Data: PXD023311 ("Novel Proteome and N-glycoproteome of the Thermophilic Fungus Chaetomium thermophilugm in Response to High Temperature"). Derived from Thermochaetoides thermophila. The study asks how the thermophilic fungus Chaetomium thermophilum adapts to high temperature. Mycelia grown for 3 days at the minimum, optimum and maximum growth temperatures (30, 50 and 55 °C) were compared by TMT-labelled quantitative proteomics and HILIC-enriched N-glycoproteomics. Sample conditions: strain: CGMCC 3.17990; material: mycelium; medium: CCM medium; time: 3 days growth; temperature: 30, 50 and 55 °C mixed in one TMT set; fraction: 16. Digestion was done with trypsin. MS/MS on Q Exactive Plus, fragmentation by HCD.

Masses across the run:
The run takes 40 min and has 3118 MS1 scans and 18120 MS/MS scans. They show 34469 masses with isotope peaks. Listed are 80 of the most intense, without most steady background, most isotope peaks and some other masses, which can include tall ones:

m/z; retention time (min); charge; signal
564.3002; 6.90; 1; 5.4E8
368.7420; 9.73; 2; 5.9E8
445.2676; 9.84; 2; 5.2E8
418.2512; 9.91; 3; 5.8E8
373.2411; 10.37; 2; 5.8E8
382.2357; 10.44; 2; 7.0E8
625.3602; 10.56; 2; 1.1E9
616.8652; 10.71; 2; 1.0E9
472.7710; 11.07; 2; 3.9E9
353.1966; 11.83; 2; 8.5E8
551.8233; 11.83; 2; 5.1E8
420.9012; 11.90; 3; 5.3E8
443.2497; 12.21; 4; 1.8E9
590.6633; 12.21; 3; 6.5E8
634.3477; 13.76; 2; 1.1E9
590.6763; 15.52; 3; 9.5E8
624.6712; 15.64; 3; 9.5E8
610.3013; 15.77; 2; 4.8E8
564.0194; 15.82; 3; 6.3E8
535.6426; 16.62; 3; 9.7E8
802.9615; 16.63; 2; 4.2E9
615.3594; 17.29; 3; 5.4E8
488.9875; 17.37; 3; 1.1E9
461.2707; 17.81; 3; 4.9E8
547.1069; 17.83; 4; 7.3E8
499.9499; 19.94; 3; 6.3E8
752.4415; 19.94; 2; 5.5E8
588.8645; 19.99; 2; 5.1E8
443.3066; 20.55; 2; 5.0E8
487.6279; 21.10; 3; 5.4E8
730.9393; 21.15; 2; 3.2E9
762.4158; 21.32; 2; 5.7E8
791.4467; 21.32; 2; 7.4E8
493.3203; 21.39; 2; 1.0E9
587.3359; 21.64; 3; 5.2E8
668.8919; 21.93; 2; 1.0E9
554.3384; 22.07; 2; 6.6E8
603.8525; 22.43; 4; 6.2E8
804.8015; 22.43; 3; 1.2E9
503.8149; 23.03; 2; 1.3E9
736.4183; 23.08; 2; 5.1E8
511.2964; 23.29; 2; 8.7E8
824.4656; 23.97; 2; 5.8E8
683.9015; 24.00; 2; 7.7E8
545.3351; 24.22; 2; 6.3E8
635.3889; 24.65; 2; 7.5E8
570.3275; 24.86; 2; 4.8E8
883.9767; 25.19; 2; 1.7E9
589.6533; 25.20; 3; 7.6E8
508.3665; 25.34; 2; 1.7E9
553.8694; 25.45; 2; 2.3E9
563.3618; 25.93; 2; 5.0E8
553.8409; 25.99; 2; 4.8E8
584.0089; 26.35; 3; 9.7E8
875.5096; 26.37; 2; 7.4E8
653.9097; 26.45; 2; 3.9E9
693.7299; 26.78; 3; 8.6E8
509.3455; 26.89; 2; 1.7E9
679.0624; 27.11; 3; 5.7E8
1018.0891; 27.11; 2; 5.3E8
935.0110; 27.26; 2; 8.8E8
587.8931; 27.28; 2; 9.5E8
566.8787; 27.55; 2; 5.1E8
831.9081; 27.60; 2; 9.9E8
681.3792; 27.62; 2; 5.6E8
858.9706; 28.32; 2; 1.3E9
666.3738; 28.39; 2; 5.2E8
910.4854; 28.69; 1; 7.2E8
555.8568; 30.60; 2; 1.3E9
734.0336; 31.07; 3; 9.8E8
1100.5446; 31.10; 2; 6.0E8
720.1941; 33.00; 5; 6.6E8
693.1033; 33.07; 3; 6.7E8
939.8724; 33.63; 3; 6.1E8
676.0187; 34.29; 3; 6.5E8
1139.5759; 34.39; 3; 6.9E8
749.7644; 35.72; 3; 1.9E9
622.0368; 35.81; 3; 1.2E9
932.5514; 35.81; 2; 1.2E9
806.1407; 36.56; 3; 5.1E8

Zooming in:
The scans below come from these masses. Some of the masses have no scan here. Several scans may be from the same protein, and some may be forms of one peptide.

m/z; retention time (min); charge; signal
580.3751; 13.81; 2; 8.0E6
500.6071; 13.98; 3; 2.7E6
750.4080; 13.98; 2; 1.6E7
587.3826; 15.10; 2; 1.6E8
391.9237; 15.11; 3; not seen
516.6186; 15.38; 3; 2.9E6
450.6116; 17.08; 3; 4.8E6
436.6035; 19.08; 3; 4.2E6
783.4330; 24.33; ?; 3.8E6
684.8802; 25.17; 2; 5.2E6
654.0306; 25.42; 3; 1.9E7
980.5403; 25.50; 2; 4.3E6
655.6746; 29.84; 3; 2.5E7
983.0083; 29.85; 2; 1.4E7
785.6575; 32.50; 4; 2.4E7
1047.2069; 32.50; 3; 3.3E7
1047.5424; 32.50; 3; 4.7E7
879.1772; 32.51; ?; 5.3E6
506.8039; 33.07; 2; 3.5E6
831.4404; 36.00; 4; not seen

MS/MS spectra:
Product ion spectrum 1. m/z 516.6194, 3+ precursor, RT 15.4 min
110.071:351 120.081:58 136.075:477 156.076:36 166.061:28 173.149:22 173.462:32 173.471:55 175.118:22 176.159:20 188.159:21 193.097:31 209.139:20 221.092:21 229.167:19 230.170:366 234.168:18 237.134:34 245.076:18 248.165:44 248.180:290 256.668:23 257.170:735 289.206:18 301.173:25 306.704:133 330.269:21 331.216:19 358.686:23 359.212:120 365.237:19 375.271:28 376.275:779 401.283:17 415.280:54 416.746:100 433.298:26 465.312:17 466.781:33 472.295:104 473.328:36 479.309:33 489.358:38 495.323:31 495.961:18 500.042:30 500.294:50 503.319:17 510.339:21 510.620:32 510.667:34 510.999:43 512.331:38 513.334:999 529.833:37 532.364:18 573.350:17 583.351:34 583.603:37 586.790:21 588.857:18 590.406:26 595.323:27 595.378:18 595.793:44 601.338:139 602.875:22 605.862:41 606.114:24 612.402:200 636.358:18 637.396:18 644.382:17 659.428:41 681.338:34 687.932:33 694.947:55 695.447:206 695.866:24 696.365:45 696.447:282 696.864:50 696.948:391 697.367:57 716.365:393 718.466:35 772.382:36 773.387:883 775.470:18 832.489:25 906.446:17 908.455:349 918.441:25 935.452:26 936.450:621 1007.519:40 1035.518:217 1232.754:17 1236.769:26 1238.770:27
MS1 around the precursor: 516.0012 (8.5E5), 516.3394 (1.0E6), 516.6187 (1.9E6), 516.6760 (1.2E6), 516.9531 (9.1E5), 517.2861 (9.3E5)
Matched peaks:
376.275 → y1
513.334 → y2
257.170 → y2²⁺
612.402 → y3
306.704 → y3²⁺
775.470 → y4
832.489 → y5
416.746 → y5²⁺
595.323 → y8²⁺
359.212 → b1
472.295 → b2
601.338 → b3
716.365 → b4
773.387 → b5
936.450 → b6
1035.518 → b7
586.790 → b8²⁺
495.323 → y2-H2O
595.378 → y3-NH3
918.441 → b6-H2O
331.216 → a1
908.455 → a6
1007.519 → a7
510.620 → parent-H2O³⁺
193.097 → internal-GY-CO
209.139 → internal-VH-CO
221.092 → internal-GY
237.134 → internal-VH
245.076 → internal-ED
110.071 → imm H
136.075 → imm Y
230.170 → tag ion
Best candidate: [+229.1629]-ELEDGYVHK[+229.1629] (secure)
Source protein: Large ribosomal subunit protein uL4m (CTHT_0028910, G0S7V1, Chaetomium thermophilum)

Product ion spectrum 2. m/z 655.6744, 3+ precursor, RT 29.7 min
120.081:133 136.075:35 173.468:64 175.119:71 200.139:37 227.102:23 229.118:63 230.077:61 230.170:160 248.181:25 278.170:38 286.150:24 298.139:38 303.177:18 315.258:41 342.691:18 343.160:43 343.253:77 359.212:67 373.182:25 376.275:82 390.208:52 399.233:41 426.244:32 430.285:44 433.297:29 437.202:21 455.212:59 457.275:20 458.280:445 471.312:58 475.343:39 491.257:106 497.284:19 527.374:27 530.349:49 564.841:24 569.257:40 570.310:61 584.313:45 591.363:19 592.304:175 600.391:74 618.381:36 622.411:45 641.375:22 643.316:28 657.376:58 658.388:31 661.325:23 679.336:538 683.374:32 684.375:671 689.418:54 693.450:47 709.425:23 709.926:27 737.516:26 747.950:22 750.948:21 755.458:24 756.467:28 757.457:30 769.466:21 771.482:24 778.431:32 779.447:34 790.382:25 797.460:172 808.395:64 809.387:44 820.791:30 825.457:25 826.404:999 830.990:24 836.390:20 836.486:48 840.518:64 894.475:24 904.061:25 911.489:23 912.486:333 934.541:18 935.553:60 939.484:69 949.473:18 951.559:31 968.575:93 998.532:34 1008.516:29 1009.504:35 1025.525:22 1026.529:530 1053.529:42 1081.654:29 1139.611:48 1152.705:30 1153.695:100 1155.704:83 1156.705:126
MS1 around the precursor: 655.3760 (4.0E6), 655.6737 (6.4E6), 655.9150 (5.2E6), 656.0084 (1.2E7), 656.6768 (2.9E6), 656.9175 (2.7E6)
Matched peaks:
175.119 → y1
303.177 → y2
390.208 → y3
491.257 → y4
592.304 → y5
679.336 → y6
826.404 → y7
939.484 → y8
1053.529 → y9
359.212 → b1
458.280 → b2
684.375 → b4
797.460 → b5
912.486 → b6
1026.529 → b7
1139.611 → b8
286.150 → y2-NH3
373.182 → y3-NH3
661.325 → y6-H2O
808.395 → y7-H2O
779.447 → b5-H2O
894.475 → b6-H2O
1008.516 → b7-H2O
1009.504 → b7-NH3
430.285 → a2
769.466 → a5
998.532 → a7
227.102 → internal-PE
229.118 → internal-LN[+0.9840]
230.077 → internal-N[+0.9840]N
343.160 → internal-LN[+0.9840]N
437.202 → internal-FSTT
455.212 → internal-PELN[+0.9840]
569.257 → internal-PELN[+0.9840]N
120.081 → imm F
230.170 → tag ion
Best candidate: [+229.1629]-EVPELN[+0.9840]NIFSTTSQR (secure)
Source protein: nitric oxide dioxygenase (CTHT_0019520, G0S336, Chaetomium thermophilum)

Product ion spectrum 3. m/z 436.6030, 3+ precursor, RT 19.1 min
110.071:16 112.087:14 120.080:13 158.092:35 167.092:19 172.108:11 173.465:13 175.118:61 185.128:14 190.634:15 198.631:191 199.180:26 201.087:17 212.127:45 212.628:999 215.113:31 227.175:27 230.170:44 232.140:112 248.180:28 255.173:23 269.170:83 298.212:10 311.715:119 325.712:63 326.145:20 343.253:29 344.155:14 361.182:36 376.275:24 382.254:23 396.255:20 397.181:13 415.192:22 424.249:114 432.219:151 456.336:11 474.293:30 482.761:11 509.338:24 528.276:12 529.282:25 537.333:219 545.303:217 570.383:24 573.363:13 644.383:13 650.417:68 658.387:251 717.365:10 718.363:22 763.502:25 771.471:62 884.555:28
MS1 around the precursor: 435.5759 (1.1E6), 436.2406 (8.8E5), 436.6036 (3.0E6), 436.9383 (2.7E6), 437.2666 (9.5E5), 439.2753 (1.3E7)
Matched peaks:
175.118 → y1
232.140 → y2
361.182 → y3
432.219 → y4
545.303 → y5
658.387 → y6
771.471 → y7
884.555 → y8
424.249 → b1
212.628 → b1²⁺
537.333 → b2
269.170 → b2²⁺
650.417 → b3
325.712 → b3²⁺
763.502 → b4
382.254 → b4²⁺
158.092 → y1-NH3
215.113 → y2-NH3
344.155 → y3-NH3
415.192 → y4-NH3
528.276 → y5-NH3
396.255 → a1
509.338 → a2
185.128 → internal-LA
199.180 → internal-II-CO
201.087 → internal-AE
227.175 → internal-II
298.212 → internal-LLA
110.071 → imm H
112.087 → imm R-NH3
230.170 → tag ion
Best candidate: [+229.1629]-H[+57.0215]IILLAEGR (probable)
Source protein: Adenosylhomocysteinase (CTHT_0031560, G0S4M7, Chaetomium thermophilum)

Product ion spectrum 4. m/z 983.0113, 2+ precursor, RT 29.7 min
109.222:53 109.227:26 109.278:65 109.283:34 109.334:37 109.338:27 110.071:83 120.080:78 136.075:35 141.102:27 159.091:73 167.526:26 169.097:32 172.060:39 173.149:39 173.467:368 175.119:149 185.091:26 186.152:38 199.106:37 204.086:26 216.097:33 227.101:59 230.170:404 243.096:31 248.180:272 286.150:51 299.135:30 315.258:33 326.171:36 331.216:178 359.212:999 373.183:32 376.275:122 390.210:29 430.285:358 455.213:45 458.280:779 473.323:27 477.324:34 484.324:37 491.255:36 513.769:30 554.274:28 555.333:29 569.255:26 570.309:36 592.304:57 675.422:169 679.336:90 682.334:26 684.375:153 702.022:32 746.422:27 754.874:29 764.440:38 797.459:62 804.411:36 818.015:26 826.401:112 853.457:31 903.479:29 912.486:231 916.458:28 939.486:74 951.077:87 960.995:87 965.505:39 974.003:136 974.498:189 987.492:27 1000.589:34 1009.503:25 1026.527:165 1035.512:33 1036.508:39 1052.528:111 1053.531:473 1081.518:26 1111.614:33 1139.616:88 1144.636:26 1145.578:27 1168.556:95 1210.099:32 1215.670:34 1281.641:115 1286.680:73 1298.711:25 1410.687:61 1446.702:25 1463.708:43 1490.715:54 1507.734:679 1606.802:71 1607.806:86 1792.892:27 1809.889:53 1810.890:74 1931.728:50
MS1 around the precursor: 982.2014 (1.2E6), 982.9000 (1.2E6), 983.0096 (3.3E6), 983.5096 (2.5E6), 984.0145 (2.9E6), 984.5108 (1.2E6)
Same neutral mass as scan 2, in a different charge state and at about the same time. The peaks in common include scan 2's y1, y3, y4, y5, y6, y7, y8 and y9.
Matched peaks:
175.119 → y1
390.210 → y3
491.255 → y4
592.304 → y5
679.336 → y6
826.401 → y7
939.486 → y8
1053.531 → y9
1168.556 → y10
1281.641 → y11
1410.687 → y12
1507.734 → y13
1606.802 → y14
359.212 → b1
458.280 → b2
555.333 → b3
684.375 → b4
797.459 → b5
912.486 → b6
1026.527 → b7
1139.616 → b8
1286.680 → b9
286.150 → y2-NH3
373.183 → y3-NH3
1035.512 → y9-H2O
1036.508 → y9-NH3
1490.715 → y13-NH3
1009.503 → b7-NH3
331.216 → a1
430.285 → a2
1111.614 → a8
974.003 → parent-H2O²⁺
974.498 → parent-NH3²⁺
199.106 → internal-PE-CO
216.097 → internal-SQ
227.101 → internal-PE
326.171 → internal-VPE
455.213 → internal-PELN[+0.9840]
569.255 → internal-PELN[+0.9840]N
682.334 → internal-PELN[+0.9840]NI
120.080 → imm F
230.170 → tag ion
1607.806 → y14 13C
Best candidate: [+229.1629]-EVPELN[+0.9840]NIFSTTSQR (secure)
Source protein: nitric oxide dioxygenase (CTHT_0019520, G0S336, Chaetomium thermophilum)

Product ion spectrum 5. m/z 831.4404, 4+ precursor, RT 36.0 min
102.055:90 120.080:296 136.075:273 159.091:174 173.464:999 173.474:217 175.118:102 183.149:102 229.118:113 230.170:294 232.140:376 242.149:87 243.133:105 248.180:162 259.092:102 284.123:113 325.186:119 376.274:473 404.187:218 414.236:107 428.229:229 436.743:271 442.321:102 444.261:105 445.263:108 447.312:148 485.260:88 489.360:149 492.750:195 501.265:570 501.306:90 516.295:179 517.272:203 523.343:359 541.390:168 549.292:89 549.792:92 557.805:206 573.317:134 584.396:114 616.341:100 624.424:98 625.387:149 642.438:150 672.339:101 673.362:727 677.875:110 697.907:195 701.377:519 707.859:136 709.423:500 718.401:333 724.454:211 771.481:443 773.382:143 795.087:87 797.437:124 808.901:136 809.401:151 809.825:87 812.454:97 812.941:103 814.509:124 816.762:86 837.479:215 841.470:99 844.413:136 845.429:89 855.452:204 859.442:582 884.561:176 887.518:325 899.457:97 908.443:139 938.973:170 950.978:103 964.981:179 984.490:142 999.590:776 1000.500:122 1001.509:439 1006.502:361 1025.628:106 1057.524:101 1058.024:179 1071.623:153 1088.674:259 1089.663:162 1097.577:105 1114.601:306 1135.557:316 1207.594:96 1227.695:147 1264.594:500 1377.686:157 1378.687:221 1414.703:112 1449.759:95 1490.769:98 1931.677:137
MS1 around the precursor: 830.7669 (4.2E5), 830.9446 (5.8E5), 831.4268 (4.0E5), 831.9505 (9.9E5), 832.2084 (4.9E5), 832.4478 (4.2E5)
Matched peaks:
376.274 → y1
672.339 → y9²⁺
1414.703 → y10
707.859 → y10²⁺
773.382 → y11²⁺
808.901 → y12²⁺
844.413 → y13²⁺
908.443 → y14²⁺
964.981 → y15²⁺
1000.500 → y16²⁺
1057.524 → y17²⁺
442.321 → b2
541.390 → b3
642.438 → b4
771.481 → b5
884.561 → b6
999.590 → b7
624.424 → b4-H2O
102.055 → imm E
136.075 → imm Y
230.170 → tag ion
809.401 → y12²⁺ 13C
1058.024 → y17²⁺ 13C
Best candidate: [+229.1629]-VLVTEIDPINALQAAMAGYEVTTM[+57.0215]EK[+229.1629] (outside chance); [+229.1629]-VLVTEIDPINALQAAMAGYEVTTME[+57.0215]K[+229.1629] (outside chance); [+229.1629]-VLVTEIDPINALQAAMAGYE[+57.0215]VTTMEK[+229.1629] (outside chance)
The site of the modification is ambiguous.
Source protein: Adenosylhomocysteinase (CTHT_0031560, G0S4M7, Chaetomium thermophilum), if the peptide is right

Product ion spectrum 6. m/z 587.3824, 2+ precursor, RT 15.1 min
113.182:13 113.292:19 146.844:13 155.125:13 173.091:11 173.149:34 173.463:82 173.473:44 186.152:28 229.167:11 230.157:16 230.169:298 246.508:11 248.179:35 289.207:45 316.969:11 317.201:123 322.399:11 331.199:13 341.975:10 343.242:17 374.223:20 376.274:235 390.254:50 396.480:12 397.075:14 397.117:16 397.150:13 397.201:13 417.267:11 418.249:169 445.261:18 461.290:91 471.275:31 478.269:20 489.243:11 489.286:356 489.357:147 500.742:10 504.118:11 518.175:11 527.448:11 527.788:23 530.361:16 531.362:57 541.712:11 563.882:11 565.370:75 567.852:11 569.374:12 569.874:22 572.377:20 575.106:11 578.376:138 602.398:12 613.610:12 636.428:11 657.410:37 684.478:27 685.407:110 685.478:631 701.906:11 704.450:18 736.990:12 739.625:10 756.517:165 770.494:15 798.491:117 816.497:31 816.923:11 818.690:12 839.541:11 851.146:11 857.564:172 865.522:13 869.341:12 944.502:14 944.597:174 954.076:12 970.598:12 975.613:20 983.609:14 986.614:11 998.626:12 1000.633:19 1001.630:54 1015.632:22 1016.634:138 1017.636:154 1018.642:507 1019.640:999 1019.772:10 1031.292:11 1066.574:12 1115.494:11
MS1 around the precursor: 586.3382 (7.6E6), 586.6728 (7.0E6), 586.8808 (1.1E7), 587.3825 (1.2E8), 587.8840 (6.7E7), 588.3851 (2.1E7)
Matched peaks:
376.274 → y1
489.357 → y2
685.478 → y4
343.242 → y4²⁺
756.517 → y5
857.564 → y6
317.201 → b1
418.249 → b2
489.286 → b3
685.407 → b5
798.491 → b6
471.275 → b3-H2O
289.207 → a1
390.254 → a2
461.290 → a3
657.410 → a5
770.494 → a6
578.376 → parent-H2O²⁺
173.091 → internal-TA
230.169 → tag ion
Best candidate: [+229.1629]-STAPVLK[+229.1629] (probable)
Source protein: nitric oxide dioxygenase (CTHT_0019520, G0S336, Chaetomium thermophilum)

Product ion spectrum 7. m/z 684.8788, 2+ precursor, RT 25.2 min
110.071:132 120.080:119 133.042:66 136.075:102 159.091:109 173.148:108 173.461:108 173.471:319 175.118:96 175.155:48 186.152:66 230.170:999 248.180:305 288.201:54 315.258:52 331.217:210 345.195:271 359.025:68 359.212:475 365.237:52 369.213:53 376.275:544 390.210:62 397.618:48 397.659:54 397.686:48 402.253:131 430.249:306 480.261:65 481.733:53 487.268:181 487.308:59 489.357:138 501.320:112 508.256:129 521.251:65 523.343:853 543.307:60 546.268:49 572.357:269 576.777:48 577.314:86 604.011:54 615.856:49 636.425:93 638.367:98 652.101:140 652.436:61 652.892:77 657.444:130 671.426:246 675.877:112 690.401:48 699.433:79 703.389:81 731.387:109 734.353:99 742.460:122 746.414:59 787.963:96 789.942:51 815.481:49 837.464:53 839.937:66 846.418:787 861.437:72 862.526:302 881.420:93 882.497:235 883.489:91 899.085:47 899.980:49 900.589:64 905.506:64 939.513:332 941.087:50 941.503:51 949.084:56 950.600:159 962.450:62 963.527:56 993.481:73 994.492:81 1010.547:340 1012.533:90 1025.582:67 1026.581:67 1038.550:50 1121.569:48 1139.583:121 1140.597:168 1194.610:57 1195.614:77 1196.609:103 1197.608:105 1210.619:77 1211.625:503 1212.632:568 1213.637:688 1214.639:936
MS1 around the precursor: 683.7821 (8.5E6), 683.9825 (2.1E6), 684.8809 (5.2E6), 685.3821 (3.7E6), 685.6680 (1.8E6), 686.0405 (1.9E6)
Matched peaks:
376.275 → y1
523.343 → y2
638.367 → y3
882.497 → y5
939.513 → y6
1010.547 → y7
359.212 → b1
430.249 → b2
487.268 → b3
731.387 → b5
846.418 → b6
993.481 → b7
331.217 → a1
402.253 → a2
675.877 → parent-H2O²⁺
120.080 → imm F
230.170 → tag ion
994.492 → b7 13C
Best candidate: [+229.1629]-EAGPFDFK[+229.1629] (secure)
Source protein: Cleavage and polyadenylation specificity factor subunit 2 (CTHT_0017020, G0S2F2, Chaetomium thermophilum)

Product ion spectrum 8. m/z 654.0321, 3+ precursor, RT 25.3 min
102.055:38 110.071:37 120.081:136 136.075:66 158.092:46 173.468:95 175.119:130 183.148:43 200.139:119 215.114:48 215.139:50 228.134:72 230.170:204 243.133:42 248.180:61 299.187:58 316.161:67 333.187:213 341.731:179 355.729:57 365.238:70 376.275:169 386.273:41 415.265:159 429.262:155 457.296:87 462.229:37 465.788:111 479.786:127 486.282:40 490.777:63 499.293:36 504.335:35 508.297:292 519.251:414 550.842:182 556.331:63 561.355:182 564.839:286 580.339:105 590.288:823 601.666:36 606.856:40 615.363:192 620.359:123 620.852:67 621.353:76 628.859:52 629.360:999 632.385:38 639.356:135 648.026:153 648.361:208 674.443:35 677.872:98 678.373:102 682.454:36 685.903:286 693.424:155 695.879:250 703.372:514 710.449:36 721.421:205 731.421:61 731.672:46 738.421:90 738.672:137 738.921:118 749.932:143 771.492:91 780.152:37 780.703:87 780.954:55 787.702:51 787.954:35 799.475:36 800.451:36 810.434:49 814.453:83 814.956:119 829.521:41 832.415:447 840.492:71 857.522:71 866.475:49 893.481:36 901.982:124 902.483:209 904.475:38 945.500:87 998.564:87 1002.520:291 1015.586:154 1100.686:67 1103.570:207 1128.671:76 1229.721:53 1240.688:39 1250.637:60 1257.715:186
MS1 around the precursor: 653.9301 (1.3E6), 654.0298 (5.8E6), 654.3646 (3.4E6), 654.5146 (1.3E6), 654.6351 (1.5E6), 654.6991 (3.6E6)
Matched peaks:
175.119 → y1
333.187 → y3
462.229 → y4
519.251 → y5
590.288 → y6
703.372 → y7
832.415 → y8
945.500 → y9
1002.520 → y10
1103.570 → y11
1250.637 → y12
386.273 → b1
299.187 → b3²⁺
710.449 → b4
355.729 → b4²⁺
857.522 → b5
429.262 → b5²⁺
479.786 → b6²⁺
1015.586 → b7
508.297 → b7²⁺
1128.671 → b8
564.839 → b8²⁺
1257.715 → b9
629.360 → b9²⁺
685.903 → b10²⁺
721.421 → b11²⁺
749.932 → b12²⁺
814.453 → b13²⁺
893.481 → b15²⁺
158.092 → y1-NH3
215.114 → y2-NH3
316.161 → y3-NH3
580.339 → b3-NH3
693.424 → b4-NH3
840.492 → b5-NH3
998.564 → b7-NH3
499.293 → b7-H2O²⁺
556.331 → b8-NH3²⁺
1240.688 → b9-NH3
620.359 → b9-H2O²⁺
620.852 → b9-NH3²⁺
682.454 → a4
829.521 → a5
1229.721 → a9
648.026 → parent-H2O³⁺
648.361 → parent-NH3³⁺
200.139 → internal-NL-CO
215.139 → internal-LE-CO
228.134 → internal-NL
243.133 → internal-LE
102.055 → imm E
120.081 → imm F
230.170 → tag ion
621.353 → b9-NH3²⁺ 13C
814.956 → b13²⁺ 13C
Best candidate: [+229.1629]-RPNLFTGLEIAGETGR (secure)
Source protein: Large ribosomal subunit protein uL4m (CTHT_0028910, G0S7V1, Chaetomium thermophilum)

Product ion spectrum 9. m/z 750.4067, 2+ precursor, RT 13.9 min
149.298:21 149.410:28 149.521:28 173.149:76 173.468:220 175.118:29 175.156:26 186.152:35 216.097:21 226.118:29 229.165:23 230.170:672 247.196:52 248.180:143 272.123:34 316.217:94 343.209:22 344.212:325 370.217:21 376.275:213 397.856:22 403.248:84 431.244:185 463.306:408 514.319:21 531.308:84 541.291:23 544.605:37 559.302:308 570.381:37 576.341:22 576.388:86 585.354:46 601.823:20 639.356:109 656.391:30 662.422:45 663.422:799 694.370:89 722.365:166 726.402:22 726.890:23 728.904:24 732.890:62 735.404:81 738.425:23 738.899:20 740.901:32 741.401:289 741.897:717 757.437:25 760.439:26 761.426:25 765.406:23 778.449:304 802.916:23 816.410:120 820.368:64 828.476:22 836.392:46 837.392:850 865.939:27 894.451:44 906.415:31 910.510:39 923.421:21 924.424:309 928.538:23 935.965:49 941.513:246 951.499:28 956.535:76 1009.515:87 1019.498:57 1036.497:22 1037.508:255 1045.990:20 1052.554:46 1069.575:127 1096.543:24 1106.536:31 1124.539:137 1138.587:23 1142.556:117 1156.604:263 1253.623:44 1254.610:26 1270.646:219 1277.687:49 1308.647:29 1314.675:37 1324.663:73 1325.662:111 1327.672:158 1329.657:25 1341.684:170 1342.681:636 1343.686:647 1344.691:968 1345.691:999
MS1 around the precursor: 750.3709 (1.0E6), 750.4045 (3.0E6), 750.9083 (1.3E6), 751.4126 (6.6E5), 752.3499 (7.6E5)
Matched peaks:
376.275 → y1
463.306 → y2
576.388 → y3
663.422 → y4
778.449 → y5
941.513 → y6
1069.575 → y7
1156.604 → y8
344.212 → b1
431.244 → b2
559.302 → b3
722.365 → b4
837.392 → b5
924.424 → b6
1037.508 → b7
1124.539 → b8
760.439 → y5-H2O
761.426 → y5-NH3
1138.587 → y8-H2O
541.291 → b3-H2O
820.368 → b5-NH3
906.415 → b6-H2O
1019.498 → b7-H2O
1106.536 → b8-H2O
316.217 → a1
403.248 → a2
531.308 → a3
694.370 → a4
1009.515 → a7
1096.543 → a8
741.401 → parent-H2O²⁺
741.897 → parent-NH3²⁺
216.097 → internal-SQ
230.170 → tag ion
Best candidate: [+229.1629]-NSQYDSISK[+229.1629] (secure)
Source protein: Eukaryotic translation initiation factor 3 subunit L (CTHT_0026930, G0S6U7, Chaetomium thermophilum)

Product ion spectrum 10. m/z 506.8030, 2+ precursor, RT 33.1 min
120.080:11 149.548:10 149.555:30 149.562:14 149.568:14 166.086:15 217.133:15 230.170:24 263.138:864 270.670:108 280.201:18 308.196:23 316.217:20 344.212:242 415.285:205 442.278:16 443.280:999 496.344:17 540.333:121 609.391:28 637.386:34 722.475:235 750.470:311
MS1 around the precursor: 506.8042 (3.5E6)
Matched peaks:
166.086 → y1
263.138 → y2
344.212 → b1
443.280 → b2
540.333 → b3
637.386 → b4
750.470 → b5
316.217 → a1
415.285 → a2
609.391 → a4
722.475 → a5
308.196 → internal-PPL
120.080 → imm F
230.170 → tag ion
Best candidate: [+229.1629]-NVPPLPF (secure)
Source protein: Large ribosomal subunit protein mL49 (CTHT_0020060, G0S384, Chaetomium thermophilum)

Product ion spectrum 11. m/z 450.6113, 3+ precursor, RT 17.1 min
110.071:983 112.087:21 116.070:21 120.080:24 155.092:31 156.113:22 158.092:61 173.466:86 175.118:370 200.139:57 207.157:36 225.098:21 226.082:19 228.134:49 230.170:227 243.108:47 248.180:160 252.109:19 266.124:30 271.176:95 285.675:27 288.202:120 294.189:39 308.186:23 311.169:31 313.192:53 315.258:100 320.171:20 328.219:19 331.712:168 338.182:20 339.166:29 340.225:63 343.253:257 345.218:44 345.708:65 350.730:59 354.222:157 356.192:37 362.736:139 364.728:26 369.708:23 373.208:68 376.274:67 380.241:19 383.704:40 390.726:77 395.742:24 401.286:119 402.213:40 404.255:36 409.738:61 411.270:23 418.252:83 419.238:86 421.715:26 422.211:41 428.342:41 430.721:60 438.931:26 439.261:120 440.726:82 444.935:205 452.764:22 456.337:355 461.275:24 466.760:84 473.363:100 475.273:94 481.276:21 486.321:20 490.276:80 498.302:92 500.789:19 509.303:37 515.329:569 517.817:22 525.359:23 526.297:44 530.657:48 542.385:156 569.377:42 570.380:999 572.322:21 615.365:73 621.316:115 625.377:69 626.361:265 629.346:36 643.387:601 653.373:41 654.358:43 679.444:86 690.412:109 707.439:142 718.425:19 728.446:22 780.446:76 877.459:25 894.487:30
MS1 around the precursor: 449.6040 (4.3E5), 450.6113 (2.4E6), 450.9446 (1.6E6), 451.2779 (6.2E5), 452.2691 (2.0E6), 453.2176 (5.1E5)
Matched peaks:
175.118 → y1
288.202 → y2
401.286 → y3
515.329 → y4
643.387 → y5
780.446 → y6
390.726 → y6²⁺
894.487 → y7
343.253 → b1
456.337 → b2
570.380 → b3
707.439 → b4
354.222 → b4²⁺
418.252 → b5²⁺
475.273 → b6²⁺
158.092 → y1-NH3
271.176 → y2-NH3
498.302 → y4-NH3
626.361 → y5-NH3
877.459 → y7-NH3
690.412 → b4-NH3
345.218 → b4-H2O²⁺
345.708 → b4-NH3²⁺
409.738 → b5-NH3²⁺
466.760 → b6-NH3²⁺
315.258 → a1
428.342 → a2
542.385 → a3
679.444 → a4
444.935 → parent-NH3³⁺
200.139 → internal-LN-CO
228.134 → internal-LN
243.108 → internal-QN
252.109 → internal-NH
266.124 → internal-HQ
356.192 → internal-QNI
110.071 → imm H
112.087 → imm R-NH3
230.170 → tag ion
Best candidate: [+229.1629]-LLNHQNILR (secure)
Source protein: Serine/threonine-protein kinase BUR1 (CTHT_0028110, G0S7H0, Chaetomium thermophilum)

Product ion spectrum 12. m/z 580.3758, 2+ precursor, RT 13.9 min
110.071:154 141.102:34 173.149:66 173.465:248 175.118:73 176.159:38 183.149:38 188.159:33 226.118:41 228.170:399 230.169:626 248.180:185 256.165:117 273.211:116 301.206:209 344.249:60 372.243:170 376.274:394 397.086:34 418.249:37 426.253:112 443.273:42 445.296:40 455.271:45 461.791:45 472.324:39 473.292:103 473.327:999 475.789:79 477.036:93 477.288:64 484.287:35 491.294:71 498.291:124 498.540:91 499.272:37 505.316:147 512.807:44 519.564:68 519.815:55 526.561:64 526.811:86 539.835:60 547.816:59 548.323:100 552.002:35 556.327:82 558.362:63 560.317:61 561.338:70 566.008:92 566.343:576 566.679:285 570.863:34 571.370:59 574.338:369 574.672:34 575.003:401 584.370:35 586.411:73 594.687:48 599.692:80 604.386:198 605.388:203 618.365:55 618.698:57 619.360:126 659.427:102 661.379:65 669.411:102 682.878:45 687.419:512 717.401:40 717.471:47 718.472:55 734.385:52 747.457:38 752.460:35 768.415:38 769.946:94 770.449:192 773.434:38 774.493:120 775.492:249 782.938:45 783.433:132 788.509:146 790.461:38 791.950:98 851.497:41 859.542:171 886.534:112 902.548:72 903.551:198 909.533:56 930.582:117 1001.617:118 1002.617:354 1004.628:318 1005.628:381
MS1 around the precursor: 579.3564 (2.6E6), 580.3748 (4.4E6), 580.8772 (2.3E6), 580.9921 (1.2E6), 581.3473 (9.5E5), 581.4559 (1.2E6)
Matched peaks:
376.274 → y1
473.327 → y2
586.411 → y3
788.509 → y5
859.542 → y6
301.206 → b1
372.243 → b2
473.292 → b3
574.338 → b4
687.419 → b5
556.327 → b4-H2O
669.411 → b5-H2O
273.211 → a1
344.249 → a2
445.296 → a3
659.427 → a5
571.370 → parent-H2O²⁺
230.169 → tag ion
Best candidate: [+229.1629]-AATTIPK[+229.1629] (secure)
Source protein: Cleavage and polyadenylation specificity factor subunit 2 (CTHT_0017020, G0S2F2, Chaetomium thermophilum)

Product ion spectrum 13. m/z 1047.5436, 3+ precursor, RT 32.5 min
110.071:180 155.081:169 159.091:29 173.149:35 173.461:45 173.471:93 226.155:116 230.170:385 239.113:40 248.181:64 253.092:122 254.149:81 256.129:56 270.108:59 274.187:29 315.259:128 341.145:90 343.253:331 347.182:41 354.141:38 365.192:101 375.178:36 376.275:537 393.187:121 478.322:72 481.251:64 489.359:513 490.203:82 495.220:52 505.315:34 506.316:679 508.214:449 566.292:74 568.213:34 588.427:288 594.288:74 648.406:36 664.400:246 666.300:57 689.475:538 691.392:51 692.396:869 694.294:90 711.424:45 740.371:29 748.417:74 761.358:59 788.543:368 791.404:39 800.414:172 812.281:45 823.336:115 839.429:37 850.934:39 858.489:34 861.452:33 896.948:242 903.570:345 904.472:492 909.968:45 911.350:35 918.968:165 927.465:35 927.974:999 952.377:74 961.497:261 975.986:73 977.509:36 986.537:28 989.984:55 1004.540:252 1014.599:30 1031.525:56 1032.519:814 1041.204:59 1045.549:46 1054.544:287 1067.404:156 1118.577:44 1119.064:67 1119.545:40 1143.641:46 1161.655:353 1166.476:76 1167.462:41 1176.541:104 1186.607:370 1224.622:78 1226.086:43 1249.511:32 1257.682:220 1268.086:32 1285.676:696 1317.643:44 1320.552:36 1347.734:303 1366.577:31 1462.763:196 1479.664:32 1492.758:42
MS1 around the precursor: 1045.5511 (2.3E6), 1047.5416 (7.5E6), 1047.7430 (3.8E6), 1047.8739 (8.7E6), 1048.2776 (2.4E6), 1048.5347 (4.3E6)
Matched peaks:
376.275 → y1
489.359 → y2
588.427 → y3
689.475 → y4
788.543 → y5
903.570 → y6
1161.655 → y8
1347.734 → y9
1462.763 → y10
800.414 → y11²⁺
850.934 → y12²⁺
927.974 → y14²⁺
977.509 → y15²⁺
1054.544 → y17²⁺
1118.577 → y19²⁺
1224.622 → y21²⁺
1317.643 → y22²⁺
343.253 → b1
506.316 → b2
692.396 → b3
904.472 → b5
961.497 → b6
1186.607 → b9
1285.676 → b10
839.429 → b14²⁺
896.948 → b15²⁺
989.984 → b16²⁺
1176.541 → b19²⁺
1014.599 → y7-H2O
1143.641 → y8-H2O
791.404 → y11-H2O²⁺
918.968 → y14-H2O²⁺
1045.549 → y17-H2O²⁺
315.259 → a1
478.322 → a2
664.400 → a3
1257.682 → a10
1041.204 → parent-H2O³⁺
155.081 → internal-PG
239.113 → internal-TH
253.092 → internal-HD
254.149 → internal-PGV
256.129 → internal-PGT
270.108 → internal-PDG
341.145 → internal-PDGA
354.141 → internal-THD
393.187 → internal-PGTH
495.220 → internal-PDGAPG
508.214 → internal-PGTHD
568.213 → internal-HDWE
694.294 → internal-PGTHDW
110.071 → imm H
159.091 → imm W
230.170 → tag ion
Best candidate: [+229.1629]-LYWPDGAPGVPGTHDWEEDVTVLK[+229.1629] with an M+1 precursor (secure)
Source protein: Glyoxal oxidase-like protein (CTHT_0053960, G0SBL0, Chaetomium thermophilum)

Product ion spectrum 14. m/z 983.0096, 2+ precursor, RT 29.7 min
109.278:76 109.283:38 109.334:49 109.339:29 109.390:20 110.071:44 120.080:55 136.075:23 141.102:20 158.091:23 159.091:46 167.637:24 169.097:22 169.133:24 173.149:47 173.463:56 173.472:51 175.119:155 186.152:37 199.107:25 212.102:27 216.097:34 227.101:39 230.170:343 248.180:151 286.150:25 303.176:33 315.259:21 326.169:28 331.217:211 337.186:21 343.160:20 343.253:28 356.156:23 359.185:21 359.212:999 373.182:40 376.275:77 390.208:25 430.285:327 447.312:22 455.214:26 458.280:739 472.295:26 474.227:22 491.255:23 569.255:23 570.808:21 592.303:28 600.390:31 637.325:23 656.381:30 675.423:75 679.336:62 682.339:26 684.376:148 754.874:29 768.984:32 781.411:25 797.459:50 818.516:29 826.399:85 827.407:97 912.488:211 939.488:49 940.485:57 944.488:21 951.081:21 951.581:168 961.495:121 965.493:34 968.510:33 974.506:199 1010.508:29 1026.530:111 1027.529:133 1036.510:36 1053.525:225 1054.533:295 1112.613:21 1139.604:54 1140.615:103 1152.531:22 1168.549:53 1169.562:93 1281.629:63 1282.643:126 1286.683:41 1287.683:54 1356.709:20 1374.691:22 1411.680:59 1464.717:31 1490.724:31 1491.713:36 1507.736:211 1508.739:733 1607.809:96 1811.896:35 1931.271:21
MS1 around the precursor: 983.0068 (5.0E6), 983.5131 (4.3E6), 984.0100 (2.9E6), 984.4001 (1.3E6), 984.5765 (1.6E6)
The same neutral mass as scan 2, at another charge and at about the same time. Recurring here: that scan's y2, y3, y4, y5, y6, y7, y8 and y9.
Matched peaks:
175.119 → y1
303.176 → y2
390.208 → y3
491.255 → y4
592.303 → y5
679.336 → y6
826.399 → y7
939.488 → y8
1053.525 → y9
1168.549 → y10
1281.629 → y11
1507.736 → y13
359.212 → b1
458.280 → b2
684.376 → b4
797.459 → b5
912.488 → b6
1026.530 → b7
1139.604 → b8
1286.683 → b9
158.091 → y1-NH3
286.150 → y2-NH3
373.182 → y3-NH3
474.227 → y4-NH3
1036.510 → y9-NH3
1490.724 → y13-NH3
331.217 → a1
430.285 → a2
656.381 → a4
974.506 → parent-NH3²⁺
199.107 → internal-PE-CO
216.097 → internal-SQ
227.101 → internal-PE
326.169 → internal-VPE
343.160 → internal-LN[+0.9840]N
455.214 → internal-PELN[+0.9840]
569.255 → internal-PELN[+0.9840]N
682.339 → internal-PELN[+0.9840]NI
120.080 → imm F
230.170 → tag ion
940.485 → y8 13C
1027.529 → b7 13C
1054.533 → y9 13C
1287.683 → b9 13C
Best candidate: [+229.1629]-EVPELN[+0.9840]NIFSTTSQR (secure)
Source protein: nitric oxide dioxygenase (CTHT_0019520, G0S336, Chaetomium thermophilum)

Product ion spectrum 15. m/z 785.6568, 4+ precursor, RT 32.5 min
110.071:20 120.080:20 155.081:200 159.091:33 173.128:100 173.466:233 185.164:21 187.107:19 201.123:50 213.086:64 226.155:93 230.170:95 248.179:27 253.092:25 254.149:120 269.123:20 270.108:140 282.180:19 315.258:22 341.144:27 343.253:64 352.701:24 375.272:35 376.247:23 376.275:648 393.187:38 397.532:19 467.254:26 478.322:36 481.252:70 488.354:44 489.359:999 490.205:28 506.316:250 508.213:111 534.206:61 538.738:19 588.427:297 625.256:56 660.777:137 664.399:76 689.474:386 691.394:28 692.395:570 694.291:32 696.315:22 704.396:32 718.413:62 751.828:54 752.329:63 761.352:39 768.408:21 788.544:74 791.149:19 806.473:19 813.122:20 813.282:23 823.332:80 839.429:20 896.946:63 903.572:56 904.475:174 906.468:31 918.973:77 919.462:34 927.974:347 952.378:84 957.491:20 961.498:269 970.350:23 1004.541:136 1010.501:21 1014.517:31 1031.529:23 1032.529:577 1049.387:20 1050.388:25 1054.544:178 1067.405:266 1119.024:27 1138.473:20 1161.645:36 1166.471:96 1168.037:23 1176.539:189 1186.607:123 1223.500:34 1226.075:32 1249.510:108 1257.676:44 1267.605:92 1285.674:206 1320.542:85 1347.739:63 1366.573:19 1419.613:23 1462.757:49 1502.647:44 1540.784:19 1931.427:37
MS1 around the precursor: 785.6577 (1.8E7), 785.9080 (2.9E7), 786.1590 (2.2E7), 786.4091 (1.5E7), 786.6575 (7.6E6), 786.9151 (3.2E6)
Matched peaks:
376.275 → y1
489.359 → y2
588.427 → y3
689.474 → y4
788.544 → y5
903.572 → y6
1161.645 → y8
1347.739 → y9
1462.757 → y10
927.974 → y14²⁺
1054.544 → y17²⁺
343.253 → b1
506.316 → b2
692.395 → b3
904.475 → b5
961.498 → b6
1032.529 → b7
1186.607 → b9
1285.674 → b10
1540.784 → b13
839.429 → b14²⁺
896.946 → b15²⁺
1119.024 → b18²⁺
1176.539 → b19²⁺
1226.075 → b20²⁺
918.973 → y14-H2O²⁺
919.462 → y14-NH3²⁺
1014.517 → b7-H2O
315.258 → a1
478.322 → a2
664.399 → a3
1004.541 → a7
1257.676 → a10
155.081 → internal-PG
173.128 → internal-VT-CO
201.123 → internal-VT
213.086 → internal-PD
253.092 → internal-HD
254.149 → internal-PGV
270.108 → internal-PDG
341.144 → internal-PDGA
393.187 → internal-PGTH
508.213 → internal-PGTHD
694.291 → internal-PGTHDW
110.071 → imm H
159.091 → imm W
230.170 → tag ion
Best candidate: [+229.1629]-LYWPDGAPGVPGTHDWEEDVTVLK[+229.1629] (secure)
Source protein: Glyoxal oxidase-like protein (CTHT_0053960, G0SBL0, Chaetomium thermophilum)

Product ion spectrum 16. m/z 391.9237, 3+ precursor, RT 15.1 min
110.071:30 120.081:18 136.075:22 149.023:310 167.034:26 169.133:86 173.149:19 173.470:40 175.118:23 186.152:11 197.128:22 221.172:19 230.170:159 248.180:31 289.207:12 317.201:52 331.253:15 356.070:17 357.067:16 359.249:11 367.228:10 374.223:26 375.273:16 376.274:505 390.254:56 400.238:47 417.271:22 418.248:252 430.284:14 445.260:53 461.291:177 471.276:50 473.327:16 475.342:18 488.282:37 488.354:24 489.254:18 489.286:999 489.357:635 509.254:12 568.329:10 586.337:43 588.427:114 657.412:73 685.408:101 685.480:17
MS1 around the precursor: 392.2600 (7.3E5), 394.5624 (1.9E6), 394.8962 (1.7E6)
Same neutral mass as scan 6, in a different charge state and at about the same time. Recurring here: scan 6's b1, b2, b3, b5, y1, y2 and y4.
Matched peaks:
376.274 → y1
489.357 → y2
588.427 → y3
685.480 → y4
317.201 → b1
418.248 → b2
489.286 → b3
586.337 → b4
685.408 → b5
359.249 → y1-NH3
400.238 → b2-H2O
471.276 → b3-H2O
568.329 → b4-H2O
289.207 → a1
390.254 → a2
461.291 → a3
657.412 → a5
169.133 → internal-PV-CO
197.128 → internal-PV
230.170 → tag ion
Best candidate: [+229.1629]-STAPVLK[+229.1629] (secure)
Source protein: nitric oxide dioxygenase (CTHT_0019520, G0S336, Chaetomium thermophilum)

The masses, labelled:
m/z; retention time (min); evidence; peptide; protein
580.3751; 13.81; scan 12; [+229.1629]-AATTIPK[+229.1629]; Cleavage and polyadenylation specificity factor subunit 2 (G0S2F2)
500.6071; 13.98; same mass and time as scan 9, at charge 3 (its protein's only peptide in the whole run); [+229.1629]-NSQYDSISK[+229.1629]; Eukaryotic translation initiation factor 3 subunit L (G0S6U7) (rests on one peptide)
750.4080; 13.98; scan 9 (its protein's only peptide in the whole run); [+229.1629]-NSQYDSISK[+229.1629]; Eukaryotic translation initiation factor 3 subunit L (G0S6U7) (rests on one peptide)
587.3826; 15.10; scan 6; [+229.1629]-STAPVLK[+229.1629]; nitric oxide dioxygenase (G0S336)
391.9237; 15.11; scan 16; [+229.1629]-STAPVLK[+229.1629]; nitric oxide dioxygenase (G0S336)
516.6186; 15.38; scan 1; [+229.1629]-ELEDGYVHK[+229.1629]; Large ribosomal subunit protein uL4m (G0S7V1)
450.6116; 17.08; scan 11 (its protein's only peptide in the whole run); [+229.1629]-LLNHQNILR; Serine/threonine-protein kinase BUR1 (G0S7H0) (rests on one peptide)
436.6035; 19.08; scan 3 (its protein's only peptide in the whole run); [+229.1629]-H[+57.0215]IILLAEGR; Adenosylhomocysteinase (G0S4M7) (rests on one peptide)
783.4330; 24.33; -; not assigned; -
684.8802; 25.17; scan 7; [+229.1629]-EAGPFDFK[+229.1629]; Cleavage and polyadenylation specificity factor subunit 2 (G0S2F2)
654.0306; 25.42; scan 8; [+229.1629]-RPNLFTGLEIAGETGR; Large ribosomal subunit protein uL4m (G0S7V1)
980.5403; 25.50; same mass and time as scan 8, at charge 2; [+229.1629]-RPNLFTGLEIAGETGR; Large ribosomal subunit protein uL4m (G0S7V1)
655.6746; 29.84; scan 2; [+229.1629]-EVPELN[+0.9840]NIFSTTSQR; nitric oxide dioxygenase (G0S336)
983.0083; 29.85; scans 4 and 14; [+229.1629]-EVPELN[+0.9840]NIFSTTSQR; nitric oxide dioxygenase (G0S336)
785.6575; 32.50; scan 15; [+229.1629]-LYWPDGAPGVPGTHDWEEDVTVLK[+229.1629]; Glyoxal oxidase-like protein (G0SBL0)
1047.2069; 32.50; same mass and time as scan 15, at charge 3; [+229.1629]-LYWPDGAPGVPGTHDWEEDVTVLK[+229.1629]; Glyoxal oxidase-like protein (G0SBL0)
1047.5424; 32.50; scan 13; [+229.1629]-LYWPDGAPGVPGTHDWEEDVTVLK[+229.1629] with an M+1 precursor; Glyoxal oxidase-like protein (G0SBL0)
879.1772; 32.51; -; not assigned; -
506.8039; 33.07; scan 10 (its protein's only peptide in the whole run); [+229.1629]-NVPPLPF; Large ribosomal subunit protein mL49 (G0S384) (rests on one peptide)
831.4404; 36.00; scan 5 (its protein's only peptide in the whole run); [+229.1629]-VLVTEIDPINALQAAMAGYEVTTM[+57.0215]EK[+229.1629] (only a guess); Adenosylhomocysteinase (G0S4M7), if the peptide is right (rests on one peptide)

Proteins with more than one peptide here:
- Scans 1 and 8: 2 peptides of Large ribosomal subunit protein uL4m (CTHT_0028910, G0S7V1, Chaetomium thermophilum). These scans cover residues 220-228 and 255-270 of its 329 residues.
- Scans 2, 4, 6, 14 and 16: 2 peptides of nitric oxide dioxygenase (CTHT_0019520, G0S336, Chaetomium thermophilum). These scans cover residues 15-21 and 38-52 of its 421 residues.
- Scans 7 and 12: 2 peptides of Cleavage and polyadenylation specificity factor subunit 2 (CTHT_0017020, G0S2F2, Chaetomium thermophilum). These scans cover residues 109-115 and 369-376 of its 998 residues.